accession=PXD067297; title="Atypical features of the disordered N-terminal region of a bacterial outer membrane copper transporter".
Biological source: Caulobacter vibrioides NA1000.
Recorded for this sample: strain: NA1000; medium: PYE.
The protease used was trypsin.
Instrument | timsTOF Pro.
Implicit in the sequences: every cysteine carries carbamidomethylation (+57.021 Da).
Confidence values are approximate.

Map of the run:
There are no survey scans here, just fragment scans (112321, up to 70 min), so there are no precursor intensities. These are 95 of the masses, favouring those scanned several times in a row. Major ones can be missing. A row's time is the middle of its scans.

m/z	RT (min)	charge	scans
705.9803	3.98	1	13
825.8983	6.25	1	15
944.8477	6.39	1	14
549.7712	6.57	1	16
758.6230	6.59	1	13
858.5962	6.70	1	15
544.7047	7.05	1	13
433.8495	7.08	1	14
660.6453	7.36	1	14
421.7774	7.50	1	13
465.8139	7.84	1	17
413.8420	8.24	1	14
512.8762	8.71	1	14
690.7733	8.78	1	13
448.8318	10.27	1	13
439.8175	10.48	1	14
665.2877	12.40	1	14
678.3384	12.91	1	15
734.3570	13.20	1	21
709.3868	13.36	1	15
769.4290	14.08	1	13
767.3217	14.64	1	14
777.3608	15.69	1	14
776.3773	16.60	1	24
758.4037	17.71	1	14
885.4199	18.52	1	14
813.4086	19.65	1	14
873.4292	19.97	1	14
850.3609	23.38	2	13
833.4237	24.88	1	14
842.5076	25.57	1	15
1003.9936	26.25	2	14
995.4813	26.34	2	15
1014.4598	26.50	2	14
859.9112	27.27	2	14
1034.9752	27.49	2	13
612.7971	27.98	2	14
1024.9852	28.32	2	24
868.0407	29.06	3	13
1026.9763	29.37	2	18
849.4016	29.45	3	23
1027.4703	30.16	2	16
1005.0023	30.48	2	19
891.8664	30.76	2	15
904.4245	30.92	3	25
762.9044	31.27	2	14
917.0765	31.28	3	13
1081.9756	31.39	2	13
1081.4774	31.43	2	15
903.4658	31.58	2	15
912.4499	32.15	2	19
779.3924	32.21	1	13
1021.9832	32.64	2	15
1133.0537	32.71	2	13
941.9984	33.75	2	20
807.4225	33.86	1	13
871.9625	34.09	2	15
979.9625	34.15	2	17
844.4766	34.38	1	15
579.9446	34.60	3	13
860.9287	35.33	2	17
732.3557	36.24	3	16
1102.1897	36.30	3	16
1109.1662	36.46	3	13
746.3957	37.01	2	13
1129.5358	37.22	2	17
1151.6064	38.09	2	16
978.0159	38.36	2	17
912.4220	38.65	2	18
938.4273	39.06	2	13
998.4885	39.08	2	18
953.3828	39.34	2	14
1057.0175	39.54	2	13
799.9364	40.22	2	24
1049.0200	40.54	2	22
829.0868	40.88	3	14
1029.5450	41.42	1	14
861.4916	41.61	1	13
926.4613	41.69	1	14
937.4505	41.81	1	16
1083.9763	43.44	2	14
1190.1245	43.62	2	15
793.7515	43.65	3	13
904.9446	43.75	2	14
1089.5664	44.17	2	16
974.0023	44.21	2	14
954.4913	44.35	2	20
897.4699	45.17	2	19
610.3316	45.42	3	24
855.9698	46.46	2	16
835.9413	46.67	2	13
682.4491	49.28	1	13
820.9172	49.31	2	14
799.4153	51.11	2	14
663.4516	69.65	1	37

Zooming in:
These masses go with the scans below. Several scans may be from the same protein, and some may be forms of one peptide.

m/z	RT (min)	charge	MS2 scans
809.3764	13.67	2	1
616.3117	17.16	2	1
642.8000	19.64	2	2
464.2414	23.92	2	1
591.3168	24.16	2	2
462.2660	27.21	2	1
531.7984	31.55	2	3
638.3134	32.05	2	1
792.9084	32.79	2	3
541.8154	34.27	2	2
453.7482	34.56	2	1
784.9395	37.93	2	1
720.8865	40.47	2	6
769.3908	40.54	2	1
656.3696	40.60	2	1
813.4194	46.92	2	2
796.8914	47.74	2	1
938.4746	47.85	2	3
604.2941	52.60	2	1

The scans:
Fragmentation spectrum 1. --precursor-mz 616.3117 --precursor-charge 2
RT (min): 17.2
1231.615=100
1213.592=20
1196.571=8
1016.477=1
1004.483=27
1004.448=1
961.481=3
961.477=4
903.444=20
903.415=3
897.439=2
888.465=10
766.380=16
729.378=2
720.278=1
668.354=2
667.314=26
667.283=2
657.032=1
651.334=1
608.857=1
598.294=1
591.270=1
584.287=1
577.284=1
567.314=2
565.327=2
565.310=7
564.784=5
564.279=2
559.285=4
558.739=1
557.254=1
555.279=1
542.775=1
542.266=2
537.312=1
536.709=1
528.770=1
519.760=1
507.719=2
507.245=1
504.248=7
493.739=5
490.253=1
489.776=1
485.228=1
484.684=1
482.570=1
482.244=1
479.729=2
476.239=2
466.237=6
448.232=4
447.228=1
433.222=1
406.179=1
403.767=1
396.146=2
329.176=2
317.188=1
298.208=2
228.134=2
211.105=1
Candidate: NLTHVYGNGTR 99%
Source protein: ABC transporter ATP-binding protein (CCNA_03681, A0A0H3CDR3)
Peak assignments: 211.105 (b2-NH3); 228.134 (b2); 329.176 (b3); 447.228 (y4); 448.232 (b4-H2O); 466.237 (b4); 493.739 (y9-H2O++); 504.248 (y5); 537.312 (a5); 559.285 (y10++); 565.310 (b5); 667.314 (y6); 766.380 (y7); 903.444 (y8); 1004.483 (y9); 1231.615 (precursor)

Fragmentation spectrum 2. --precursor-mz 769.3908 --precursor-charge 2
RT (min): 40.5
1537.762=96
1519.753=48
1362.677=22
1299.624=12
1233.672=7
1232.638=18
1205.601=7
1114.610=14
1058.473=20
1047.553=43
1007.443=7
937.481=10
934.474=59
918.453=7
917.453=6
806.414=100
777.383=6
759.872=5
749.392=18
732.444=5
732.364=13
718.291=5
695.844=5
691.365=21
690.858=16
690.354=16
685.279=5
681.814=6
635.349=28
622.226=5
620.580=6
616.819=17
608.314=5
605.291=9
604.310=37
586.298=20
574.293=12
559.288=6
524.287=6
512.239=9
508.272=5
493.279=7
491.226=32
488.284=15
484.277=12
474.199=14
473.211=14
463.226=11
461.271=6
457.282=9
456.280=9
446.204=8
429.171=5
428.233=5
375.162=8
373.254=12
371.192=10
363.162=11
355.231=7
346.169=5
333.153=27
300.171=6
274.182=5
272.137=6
Candidate: SAFGQLQGNFDVVR 99%
Source protein: Membrane-bound lytic murein transglycosylase B (CCNA_03431, A0A0H3CBK3)
Peak assignments: 274.182 (y2); 333.153 (internal-FGQ); 363.162 (b4); 373.254 (y3); 463.226 (a5); 473.211 (b5-H2O); 474.199 (b5-NH3); 488.284 (y4); 491.226 (b5); 524.287 (y9++); 586.298 (b6-H2O); 604.310 (b6); 608.314 (y11-NH3++); 616.819 (y11++); 635.349 (y5); 690.354 (y12++); 690.858 (y12++ iso1); 691.365 (y12++ iso2); 732.364 (b7); 749.392 (y6); 806.414 (y7); 917.453 (y8-NH3); 934.474 (y8); 1047.553 (y9); 1232.638 (y11); 1362.677 (y12-NH3); 1537.762 (precursor)

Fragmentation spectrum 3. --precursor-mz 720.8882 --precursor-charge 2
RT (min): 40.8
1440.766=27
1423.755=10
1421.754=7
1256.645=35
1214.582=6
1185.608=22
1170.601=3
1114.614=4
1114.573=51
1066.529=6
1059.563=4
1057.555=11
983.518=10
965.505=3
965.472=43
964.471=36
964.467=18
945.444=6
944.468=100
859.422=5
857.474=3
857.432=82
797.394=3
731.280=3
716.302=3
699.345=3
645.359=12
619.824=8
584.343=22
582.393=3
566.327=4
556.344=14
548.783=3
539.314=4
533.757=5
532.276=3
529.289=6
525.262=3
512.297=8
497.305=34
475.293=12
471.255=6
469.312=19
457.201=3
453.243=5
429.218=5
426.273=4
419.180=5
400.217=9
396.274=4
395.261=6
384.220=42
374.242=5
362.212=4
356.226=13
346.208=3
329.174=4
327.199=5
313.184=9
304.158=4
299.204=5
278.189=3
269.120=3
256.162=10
Candidate: AIAAGLSPDLLDRE 99%
Source protein: Membrane-bound lytic murein transglycosylase B (CCNA_03431, A0A0H3CBK3)
Peak assignments: 256.162 (b3); 299.204 (a4); 304.158 (y2); 313.184 (internal-IAAG); 327.199 (b4); 356.226 (a5); 384.220 (b5); 419.180 (y3); 429.218 (y7++); 469.312 (a6); 497.305 (b6); 529.289 (y9++); 532.276 (y4); 548.783 (y10-H2O++); 556.344 (a7); 566.327 (b7-H2O); 584.343 (b7); 619.824 (y12-H2O++); 645.359 (y5); 857.432 (y7); 944.468 (y8); 1057.555 (y9); 1114.573 (y10); 1185.608 (y11); 1256.645 (y12); 1440.766 (precursor)

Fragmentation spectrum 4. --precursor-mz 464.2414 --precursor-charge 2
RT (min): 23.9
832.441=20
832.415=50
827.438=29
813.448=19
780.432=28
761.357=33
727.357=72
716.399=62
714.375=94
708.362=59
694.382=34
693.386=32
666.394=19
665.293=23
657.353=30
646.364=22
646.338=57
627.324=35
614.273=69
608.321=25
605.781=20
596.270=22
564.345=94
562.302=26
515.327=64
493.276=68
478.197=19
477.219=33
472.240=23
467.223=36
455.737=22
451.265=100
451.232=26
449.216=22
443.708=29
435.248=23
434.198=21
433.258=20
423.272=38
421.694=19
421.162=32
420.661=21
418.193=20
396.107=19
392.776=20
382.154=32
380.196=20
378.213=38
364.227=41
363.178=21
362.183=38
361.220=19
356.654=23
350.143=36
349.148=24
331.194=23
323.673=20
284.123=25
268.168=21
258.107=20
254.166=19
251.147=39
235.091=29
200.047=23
Candidate: TVIHIESE 99%
Source protein: ABC transporter ATP-binding protein (CCNA_03681, A0A0H3CDR3)
Peak assignments: 235.091 (y2); 433.258 (b4-H2O); 451.265 (b4); 467.223 (internal-HIES); 477.219 (y4); 493.276 (internal-IHIE); 564.345 (b5); 596.270 (y5-H2O); 614.273 (y5); 693.386 (b6); 727.357 (y6); 780.432 (b7)

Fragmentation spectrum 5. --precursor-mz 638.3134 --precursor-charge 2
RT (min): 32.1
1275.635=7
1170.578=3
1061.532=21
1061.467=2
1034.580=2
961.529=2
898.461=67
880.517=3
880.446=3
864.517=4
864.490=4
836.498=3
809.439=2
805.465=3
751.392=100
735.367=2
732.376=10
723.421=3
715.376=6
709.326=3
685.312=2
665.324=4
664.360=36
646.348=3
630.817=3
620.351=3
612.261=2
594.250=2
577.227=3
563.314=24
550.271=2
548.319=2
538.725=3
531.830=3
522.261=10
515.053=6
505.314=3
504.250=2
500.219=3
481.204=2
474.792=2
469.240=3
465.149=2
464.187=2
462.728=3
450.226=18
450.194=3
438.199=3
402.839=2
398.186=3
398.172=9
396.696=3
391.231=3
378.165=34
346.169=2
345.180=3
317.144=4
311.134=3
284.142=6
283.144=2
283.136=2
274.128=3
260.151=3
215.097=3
Candidate: DVYFSTLSSTR 99%
Source protein: ABC transporter ATP-binding protein (CCNA_03681, A0A0H3CDR3)
Peak assignments: 346.169 (y3-NH3); 378.165 (b3); 398.172 (internal-YFS); 450.226 (y4); 522.261 (y9-H2O++); 563.314 (y5); 594.250 (b5-H2O); 612.261 (b5); 646.348 (y6-H2O); 664.360 (y6); 751.392 (y7); 880.446 (y8-H2O); 898.461 (y8); 1061.532 (y9)

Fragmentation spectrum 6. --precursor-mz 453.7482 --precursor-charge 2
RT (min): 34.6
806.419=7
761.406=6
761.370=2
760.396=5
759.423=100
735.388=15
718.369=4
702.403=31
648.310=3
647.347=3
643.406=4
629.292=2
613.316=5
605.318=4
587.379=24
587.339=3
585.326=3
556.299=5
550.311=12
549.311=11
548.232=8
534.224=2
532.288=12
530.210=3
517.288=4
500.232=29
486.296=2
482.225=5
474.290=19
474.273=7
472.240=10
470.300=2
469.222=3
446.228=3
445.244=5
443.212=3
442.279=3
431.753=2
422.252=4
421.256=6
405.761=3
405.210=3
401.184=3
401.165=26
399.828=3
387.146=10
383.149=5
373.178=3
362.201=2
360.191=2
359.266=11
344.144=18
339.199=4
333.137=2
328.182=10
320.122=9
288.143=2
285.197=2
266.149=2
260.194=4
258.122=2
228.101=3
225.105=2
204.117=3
Candidate: FGDIDVLK 99%
Source protein: ABC transporter ATP-binding protein (CCNA_03681, A0A0H3CDR3)
Peak assignments: 260.194 (y2); 320.122 (b3); 344.144 (internal-DID); 359.266 (y3); 401.165 (internal-GDID); 443.212 (internal-DIDV); 445.244 (precursor-NH3++); 474.290 (y4); 548.232 (b5); 587.379 (y5); 629.292 (b6-H2O); 702.403 (y6); 759.423 (y7); 760.396 (b7)

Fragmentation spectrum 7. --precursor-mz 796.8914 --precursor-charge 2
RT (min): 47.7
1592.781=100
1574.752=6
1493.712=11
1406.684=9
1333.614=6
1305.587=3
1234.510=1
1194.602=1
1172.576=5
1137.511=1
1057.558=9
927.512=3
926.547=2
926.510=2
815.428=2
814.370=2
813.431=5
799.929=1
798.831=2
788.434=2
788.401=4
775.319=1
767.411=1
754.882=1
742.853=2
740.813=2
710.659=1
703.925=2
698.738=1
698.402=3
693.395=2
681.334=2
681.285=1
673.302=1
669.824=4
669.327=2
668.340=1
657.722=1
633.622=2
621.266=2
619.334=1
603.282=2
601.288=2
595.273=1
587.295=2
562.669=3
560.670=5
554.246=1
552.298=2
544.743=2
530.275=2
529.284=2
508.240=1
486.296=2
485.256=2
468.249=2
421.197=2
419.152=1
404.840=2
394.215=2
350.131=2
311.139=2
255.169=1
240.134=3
Candidate: VSAYDMLDHMAVLK 99%
Source protein: ABC transporter ATP-binding protein (CCNA_03681, A0A0H3CDR3)
Peak assignments: 240.134 (b3-H2O); 529.284 (y9++); 698.402 (y6); 813.431 (y7); 926.510 (y8); 1057.558 (y9); 1172.576 (y10); 1234.510 (b11); 1333.614 (b12); 1406.684 (y12); 1493.712 (y13); 1592.781 (precursor)

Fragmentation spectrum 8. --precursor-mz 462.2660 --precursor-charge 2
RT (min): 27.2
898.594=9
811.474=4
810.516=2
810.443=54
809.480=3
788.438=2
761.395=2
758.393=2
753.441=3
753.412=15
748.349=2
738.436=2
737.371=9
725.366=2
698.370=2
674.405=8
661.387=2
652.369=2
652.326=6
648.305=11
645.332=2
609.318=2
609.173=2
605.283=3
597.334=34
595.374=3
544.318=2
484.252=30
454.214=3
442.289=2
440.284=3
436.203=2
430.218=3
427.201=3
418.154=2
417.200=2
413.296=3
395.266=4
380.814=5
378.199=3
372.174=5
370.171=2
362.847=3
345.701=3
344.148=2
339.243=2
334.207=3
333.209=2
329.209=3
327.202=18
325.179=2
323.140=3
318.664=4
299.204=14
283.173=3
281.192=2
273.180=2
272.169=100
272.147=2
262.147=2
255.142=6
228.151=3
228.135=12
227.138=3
Candidate: LGGVIPDPR 99%
Source protein: Membrane-bound lytic murein transglycosylase B (CCNA_03431, A0A0H3CBK3)
Peak assignments: 228.135 (b3); 255.142 (y2-NH3); 272.169 (y2); 299.204 (a4); 327.202 (b4); 370.171 (y3-NH3); 440.284 (b5); 484.252 (y4); 597.334 (y5); 652.369 (b7); 753.412 (y7); 810.443 (y8)

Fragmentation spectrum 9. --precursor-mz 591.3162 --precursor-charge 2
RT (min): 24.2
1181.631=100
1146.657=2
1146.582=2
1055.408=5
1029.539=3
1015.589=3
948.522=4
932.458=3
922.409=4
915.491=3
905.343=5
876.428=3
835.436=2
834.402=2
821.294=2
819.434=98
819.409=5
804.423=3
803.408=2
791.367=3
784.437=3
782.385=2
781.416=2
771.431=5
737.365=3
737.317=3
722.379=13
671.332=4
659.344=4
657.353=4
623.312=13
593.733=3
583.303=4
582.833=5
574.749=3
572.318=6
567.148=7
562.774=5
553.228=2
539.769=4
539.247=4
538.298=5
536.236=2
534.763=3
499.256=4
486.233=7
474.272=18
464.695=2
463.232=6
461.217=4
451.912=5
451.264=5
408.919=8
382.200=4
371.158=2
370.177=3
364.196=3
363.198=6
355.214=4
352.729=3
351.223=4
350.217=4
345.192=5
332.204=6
Candidate: FSKPVGDYIR 99%
Source protein: Membrane-bound lytic murein transglycosylase B (CCNA_03431, A0A0H3CBK3)
Peak assignments: 345.192 (b3-H2O); 363.198 (b3); 451.264 (y3); 474.272 (y8++); 623.312 (y5); 722.379 (y6); 819.434 (y7); 876.428 (b8-H2O); 1181.631 (precursor)

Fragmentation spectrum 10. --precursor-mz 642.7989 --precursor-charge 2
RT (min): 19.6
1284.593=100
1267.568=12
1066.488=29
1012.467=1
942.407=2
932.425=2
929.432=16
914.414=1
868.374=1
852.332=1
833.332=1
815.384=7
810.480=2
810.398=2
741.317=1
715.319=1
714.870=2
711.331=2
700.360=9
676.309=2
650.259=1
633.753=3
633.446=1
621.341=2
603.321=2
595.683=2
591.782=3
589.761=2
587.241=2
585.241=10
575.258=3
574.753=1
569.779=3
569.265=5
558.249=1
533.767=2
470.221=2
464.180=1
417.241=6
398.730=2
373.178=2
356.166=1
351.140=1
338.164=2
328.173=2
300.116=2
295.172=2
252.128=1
Candidate: FAHNDPADLER 99%
Source protein: Putative 8-amino-7-oxononanoate synthase (bioF, B8GVE2)
Peak assignments: 328.173 (a3); 338.164 (b3-H2O); 356.166 (b3); 417.241 (y3); 470.221 (b4); 569.265 (y10++); 585.241 (b5); 603.321 (y5); 700.360 (y6); 815.384 (y7); 868.374 (b8); 929.432 (y8); 1066.488 (y9); 1284.593 (precursor)

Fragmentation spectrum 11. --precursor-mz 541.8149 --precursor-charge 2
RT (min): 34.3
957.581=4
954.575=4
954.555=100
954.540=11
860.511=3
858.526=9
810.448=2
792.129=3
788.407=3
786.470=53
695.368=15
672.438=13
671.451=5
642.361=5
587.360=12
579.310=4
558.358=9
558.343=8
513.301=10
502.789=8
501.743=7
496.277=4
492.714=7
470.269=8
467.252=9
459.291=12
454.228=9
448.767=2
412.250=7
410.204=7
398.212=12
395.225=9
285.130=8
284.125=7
Candidate: GAPADLVAQLK 99%
Source protein: ABC transporter ATP-binding protein (CCNA_03681, A0A0H3CDR3)
Peak assignments: 459.291 (y4); 496.277 (internal-PADLV); 513.301 (y10++); 558.358 (y5); 671.451 (y6); 695.368 (b8); 786.470 (y7); 954.555 (y9)

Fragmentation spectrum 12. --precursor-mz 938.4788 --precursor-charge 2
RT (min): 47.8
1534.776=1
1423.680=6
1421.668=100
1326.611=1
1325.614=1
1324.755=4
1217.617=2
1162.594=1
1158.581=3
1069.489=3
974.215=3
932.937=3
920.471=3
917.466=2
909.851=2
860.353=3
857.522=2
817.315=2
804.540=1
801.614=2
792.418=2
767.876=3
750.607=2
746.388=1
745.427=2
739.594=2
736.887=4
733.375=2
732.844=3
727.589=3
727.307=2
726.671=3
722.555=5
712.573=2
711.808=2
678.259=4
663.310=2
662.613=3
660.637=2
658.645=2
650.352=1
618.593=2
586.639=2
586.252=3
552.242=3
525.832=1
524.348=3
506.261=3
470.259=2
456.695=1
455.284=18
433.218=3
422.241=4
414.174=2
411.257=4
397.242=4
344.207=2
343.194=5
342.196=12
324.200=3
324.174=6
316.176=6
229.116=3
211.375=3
Candidate: EVILPPGFDYSVTEGPR 60%
Source protein: Membrane-bound lytic murein transglycosylase B (CCNA_03431, A0A0H3CBK3), if the peptide is right
Peak assignments: 229.116 (b2); 342.196 (b3); 455.284 (b4); 767.876 (y14++); 1421.668 (y13); 1534.776 (y14)

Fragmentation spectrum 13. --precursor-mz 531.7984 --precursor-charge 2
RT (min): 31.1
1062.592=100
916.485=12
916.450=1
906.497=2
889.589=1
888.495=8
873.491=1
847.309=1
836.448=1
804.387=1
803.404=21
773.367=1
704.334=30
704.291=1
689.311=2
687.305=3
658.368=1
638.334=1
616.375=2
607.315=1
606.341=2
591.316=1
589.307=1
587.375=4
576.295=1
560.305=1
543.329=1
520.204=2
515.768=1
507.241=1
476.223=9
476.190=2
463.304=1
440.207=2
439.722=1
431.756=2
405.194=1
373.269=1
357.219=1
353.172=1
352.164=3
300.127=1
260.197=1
Relative to scan 6, the neutral mass is about 156.10 Da heavier. Shared peaks include that scan's y2 and y5. Moved by the same mass: that scan's b3 to 476.223 (b4 here), b5 to 704.334 (b6 here), b7 to 916.485 (b8 here).
Candidate: RFGDIDVLK 99%
Source protein: ABC transporter ATP-binding protein (CCNA_03681, A0A0H3CDR3)
Peak assignments: 260.197 (y2); 476.223 (b4); 587.375 (y5); 589.307 (b5); 687.305 (b6-NH3); 704.334 (b6); 803.404 (b7); 888.495 (a8); 906.497 (y8); 916.485 (b8); 1062.592 (precursor)

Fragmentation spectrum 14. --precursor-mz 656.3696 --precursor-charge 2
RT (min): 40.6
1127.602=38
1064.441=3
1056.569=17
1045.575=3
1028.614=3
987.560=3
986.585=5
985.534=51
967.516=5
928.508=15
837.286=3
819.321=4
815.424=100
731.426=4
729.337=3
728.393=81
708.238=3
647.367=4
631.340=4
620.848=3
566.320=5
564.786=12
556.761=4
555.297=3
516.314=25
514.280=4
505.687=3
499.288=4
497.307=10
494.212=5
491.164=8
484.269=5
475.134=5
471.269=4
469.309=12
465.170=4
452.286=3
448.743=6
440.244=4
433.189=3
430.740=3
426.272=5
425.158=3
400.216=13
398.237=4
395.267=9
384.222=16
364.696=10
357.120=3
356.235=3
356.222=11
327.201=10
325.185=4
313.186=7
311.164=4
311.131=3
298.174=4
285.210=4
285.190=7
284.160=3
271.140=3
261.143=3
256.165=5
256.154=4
Compared with scan 3, this peptide measures about 129.04 Da lighter. Recurring here: that scan's b3, b4, b5 and b6. Shifted by that mass, divided by the ion's charge: that scan's y5 to 516.314 (y4 here), y7 to 728.393 (y6 here), y7++ to 364.696 (y6++ here), y8 to 815.424 (y7 here), y9 to 928.508 (y8 here).
Candidate: AIAAGLSPDLLDR 99%
Source protein: Membrane-bound lytic murein transglycosylase B (CCNA_03431, A0A0H3CBK3)
Peak assignments: 256.165 (b3); 298.174 (internal-LSP); 313.186 (internal-IAAG); 327.201 (b4); 364.696 (y6++); 384.222 (b5); 469.309 (a6); 497.307 (b6); 499.288 (y4-NH3); 516.314 (y4); 555.297 (y11-H2O++); 620.848 (y12++); 631.340 (y5); 728.393 (y6); 815.424 (y7); 928.508 (y8); 967.516 (y9-H2O); 985.534 (y9); 1056.569 (y10); 1127.602 (y11)

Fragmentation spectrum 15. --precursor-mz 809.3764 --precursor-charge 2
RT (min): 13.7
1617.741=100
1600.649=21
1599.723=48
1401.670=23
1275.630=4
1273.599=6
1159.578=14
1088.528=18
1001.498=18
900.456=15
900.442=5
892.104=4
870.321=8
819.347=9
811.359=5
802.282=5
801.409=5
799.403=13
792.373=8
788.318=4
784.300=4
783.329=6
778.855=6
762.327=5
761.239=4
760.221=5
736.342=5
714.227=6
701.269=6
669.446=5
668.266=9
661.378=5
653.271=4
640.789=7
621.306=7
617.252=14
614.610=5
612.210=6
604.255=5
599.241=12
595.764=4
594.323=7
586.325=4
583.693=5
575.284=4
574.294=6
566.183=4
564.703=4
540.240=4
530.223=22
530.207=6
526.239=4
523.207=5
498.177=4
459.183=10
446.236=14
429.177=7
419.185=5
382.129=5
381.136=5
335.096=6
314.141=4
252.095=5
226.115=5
Candidate: TDQNASTTPQGASPSR 99%
Source protein: Acyl-CoA thioesterase II (CCNA_01877, A0A0H3C8E4)
Peak assignments: 446.236 (y4); 459.183 (b4); 530.223 (b5); 574.294 (y6); 599.241 (b6-H2O); 617.252 (b6); 701.269 (b7-NH3); 799.403 (y8); 819.347 (b8); 900.456 (y9); 1001.498 (y10); 1088.528 (y11); 1159.578 (y12); 1273.599 (y13); 1401.670 (y14); 1617.741 (precursor)

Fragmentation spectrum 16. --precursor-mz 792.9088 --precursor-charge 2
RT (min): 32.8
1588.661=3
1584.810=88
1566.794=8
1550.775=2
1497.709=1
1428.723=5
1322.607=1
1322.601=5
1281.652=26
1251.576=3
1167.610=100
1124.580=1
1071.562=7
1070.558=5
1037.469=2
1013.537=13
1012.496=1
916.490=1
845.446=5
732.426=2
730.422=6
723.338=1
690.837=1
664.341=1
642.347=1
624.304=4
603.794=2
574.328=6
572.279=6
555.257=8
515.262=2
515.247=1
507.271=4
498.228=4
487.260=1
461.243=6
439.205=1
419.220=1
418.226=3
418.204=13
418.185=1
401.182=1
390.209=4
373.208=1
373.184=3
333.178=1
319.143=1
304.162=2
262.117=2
Candidate: VGFNPGPADGVIGAGTR 98%
Source protein: Membrane-bound lytic murein transglycosylase B (CCNA_03431, A0A0H3CBK3)
Peak assignments: 262.117 (internal-FN); 304.162 (b3); 401.182 (b4-NH3); 418.204 (b4); 461.243 (y5); 498.228 (b5-NH3); 507.271 (y11++); 515.262 (b5); 555.257 (b6-NH3); 572.279 (b6); 574.328 (y6); 723.338 (b8-NH3); 730.422 (y8); 845.446 (y9); 916.490 (y10); 1013.537 (y11); 1070.558 (y12); 1071.562 (y12 iso1); 1124.580 (b12); 1167.610 (y13); 1281.652 (y14); 1428.723 (y15); 1584.810 (precursor)

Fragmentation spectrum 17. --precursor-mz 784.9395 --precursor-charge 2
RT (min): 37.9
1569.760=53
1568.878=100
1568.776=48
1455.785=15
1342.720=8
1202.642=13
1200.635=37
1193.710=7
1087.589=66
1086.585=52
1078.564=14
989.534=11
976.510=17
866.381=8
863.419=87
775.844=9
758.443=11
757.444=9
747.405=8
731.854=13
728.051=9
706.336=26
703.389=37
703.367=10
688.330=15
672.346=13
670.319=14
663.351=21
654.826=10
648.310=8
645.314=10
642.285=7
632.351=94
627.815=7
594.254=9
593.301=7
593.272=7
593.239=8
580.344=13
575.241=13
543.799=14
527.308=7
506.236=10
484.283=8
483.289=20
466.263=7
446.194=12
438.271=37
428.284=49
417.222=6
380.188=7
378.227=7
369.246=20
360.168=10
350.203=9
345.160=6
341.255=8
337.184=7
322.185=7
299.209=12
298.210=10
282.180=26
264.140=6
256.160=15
Candidate: LIAANPTMTEVPLAK 99%
Source protein: Putative 8-amino-7-oxononanoate synthase (bioF, B8GVE2)
Peak assignments: 282.180 (internal-PLA); 298.210 (b3); 341.255 (a4); 369.246 (b4); 428.284 (y4); 466.263 (b5-NH3); 483.289 (b5); 543.799 (y10++); 580.344 (b6); 627.815 (y12-NH3++); 663.351 (y13-NH3++); 757.444 (y7); 989.534 (y9); 1086.585 (y10); 1087.589 (y10 iso1); 1200.635 (y11); 1342.720 (y13); 1455.785 (y14); 1568.878 (precursor)

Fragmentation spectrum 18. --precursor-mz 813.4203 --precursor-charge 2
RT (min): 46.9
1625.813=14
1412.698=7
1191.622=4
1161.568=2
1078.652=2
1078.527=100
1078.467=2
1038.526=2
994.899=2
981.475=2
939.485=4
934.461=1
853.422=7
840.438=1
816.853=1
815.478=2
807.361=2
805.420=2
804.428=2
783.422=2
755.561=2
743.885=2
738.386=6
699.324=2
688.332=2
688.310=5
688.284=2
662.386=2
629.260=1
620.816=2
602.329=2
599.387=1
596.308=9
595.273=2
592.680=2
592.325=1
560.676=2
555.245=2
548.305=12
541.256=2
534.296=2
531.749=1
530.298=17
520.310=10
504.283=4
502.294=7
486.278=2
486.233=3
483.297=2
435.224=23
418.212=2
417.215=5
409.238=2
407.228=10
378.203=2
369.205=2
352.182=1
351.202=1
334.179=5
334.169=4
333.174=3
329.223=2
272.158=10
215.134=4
Candidate: TLGYLPQDFGVYPR 99%
Source protein: ABC transporter ATP-binding protein (CCNA_03681, A0A0H3CDR3)
Peak assignments: 215.134 (b2); 272.158 (b3); 407.228 (a4); 417.215 (b4-H2O); 418.212 (y3-NH3); 435.224 (b4); 520.310 (a5); 530.298 (b5-H2O); 534.296 (y4); 548.305 (b5); 596.308 (y10++); 738.386 (y6); 804.428 (precursor-H2O++); 853.422 (y7); 981.475 (y8); 1078.527 (y9); 1191.622 (b11); 1625.813 (precursor)

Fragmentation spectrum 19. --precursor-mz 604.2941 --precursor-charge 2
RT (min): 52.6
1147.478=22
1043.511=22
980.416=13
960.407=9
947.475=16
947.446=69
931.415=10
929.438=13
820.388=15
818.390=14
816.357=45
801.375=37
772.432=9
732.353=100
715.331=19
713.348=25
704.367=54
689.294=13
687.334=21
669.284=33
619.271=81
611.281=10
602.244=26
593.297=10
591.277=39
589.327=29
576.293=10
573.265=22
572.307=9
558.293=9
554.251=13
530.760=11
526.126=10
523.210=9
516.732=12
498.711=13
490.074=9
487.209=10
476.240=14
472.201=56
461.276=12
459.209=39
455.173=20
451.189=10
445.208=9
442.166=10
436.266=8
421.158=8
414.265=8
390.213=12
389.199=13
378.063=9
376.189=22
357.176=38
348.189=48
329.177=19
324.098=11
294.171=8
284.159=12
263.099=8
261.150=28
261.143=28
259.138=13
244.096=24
Candidate: DQLDFLSQIE 99%
Source protein: Membrane-bound lytic murein transglycosylase B (CCNA_03431, A0A0H3CBK3)
Peak assignments: 244.096 (b2); 261.143 (y2); 329.177 (a3); 348.189 (internal-FLS); 357.176 (b3); 389.199 (y3); 455.173 (b4-NH3); 459.209 (y4-NH3); 472.201 (b4); 476.240 (y4); 589.327 (y5); 591.277 (a5); 602.244 (b5-NH3); 619.271 (b5); 715.331 (b6-NH3); 732.353 (b6); 801.375 (b7-H2O); 929.438 (b8-H2O); 947.446 (b8); 947.475 (y8-NH3); 1043.511 (b9-NH3)

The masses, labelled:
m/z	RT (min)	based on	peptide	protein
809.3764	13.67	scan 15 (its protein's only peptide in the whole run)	TDQNASTTPQGASPSR	Acyl-CoA thioesterase II (A0A0H3C8E4) (rests on one peptide)
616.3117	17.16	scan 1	NLTHVYGNGTR	ABC transporter ATP-binding protein (A0A0H3CDR3)
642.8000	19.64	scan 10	FAHNDPADLER	bioF
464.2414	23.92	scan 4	TVIHIESE	ABC transporter ATP-binding protein (A0A0H3CDR3)
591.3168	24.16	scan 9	FSKPVGDYIR	Membrane-bound lytic murein transglycosylase B (A0A0H3CBK3)
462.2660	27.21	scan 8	LGGVIPDPR	Membrane-bound lytic murein transglycosylase B (A0A0H3CBK3)
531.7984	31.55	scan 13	RFGDIDVLK	ABC transporter ATP-binding protein (A0A0H3CDR3)
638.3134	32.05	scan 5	DVYFSTLSSTR	ABC transporter ATP-binding protein (A0A0H3CDR3)
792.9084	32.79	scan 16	VGFNPGPADGVIGAGTR	Membrane-bound lytic murein transglycosylase B (A0A0H3CBK3)
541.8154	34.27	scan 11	GAPADLVAQLK	ABC transporter ATP-binding protein (A0A0H3CDR3)
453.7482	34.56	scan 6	FGDIDVLK	ABC transporter ATP-binding protein (A0A0H3CDR3)
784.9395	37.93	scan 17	LIAANPTMTEVPLAK	bioF
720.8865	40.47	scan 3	AIAAGLSPDLLDRE	Membrane-bound lytic murein transglycosylase B (A0A0H3CBK3)
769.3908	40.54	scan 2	SAFGQLQGNFDVVR	Membrane-bound lytic murein transglycosylase B (A0A0H3CBK3)
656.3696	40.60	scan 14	AIAAGLSPDLLDR	Membrane-bound lytic murein transglycosylase B (A0A0H3CBK3)
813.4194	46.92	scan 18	TLGYLPQDFGVYPR	ABC transporter ATP-binding protein (A0A0H3CDR3)
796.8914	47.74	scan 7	VSAYDMLDHMAVLK	ABC transporter ATP-binding protein (A0A0H3CDR3)
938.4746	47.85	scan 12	EVILPPGFDYSVTEGPR (uncertain)	Membrane-bound lytic murein transglycosylase B (A0A0H3CBK3), if the peptide is right
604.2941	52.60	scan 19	DQLDFLSQIE	Membrane-bound lytic murein transglycosylase B (A0A0H3CBK3)

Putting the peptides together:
- Scans 1, 4, 5, 6, 7, 11, 13 and 18: 8 peptides of ABC transporter ATP-binding protein (CCNA_03681, A0A0H3CDR3). These scans cover residues 6-16, 59-67, 75-102, 214-224, 256-263 and 279-289 of its 294 residues.
- Scans 2, 3, 8, 9, 14, 16 and 19: 7 peptides of Membrane-bound lytic murein transglycosylase B (CCNA_03431, A0A0H3CBK3). These scans cover residues 70-92, 103-112, 128-137, 155-168 and 383-399 of its 433 residues. Scan 12 may belong here too.
- Scans 10 and 17: 2 peptides of Putative 8-amino-7-oxononanoate synthase (bioF, B8GVE2). These scans cover residues 151-161 and 285-299 of its 384 residues.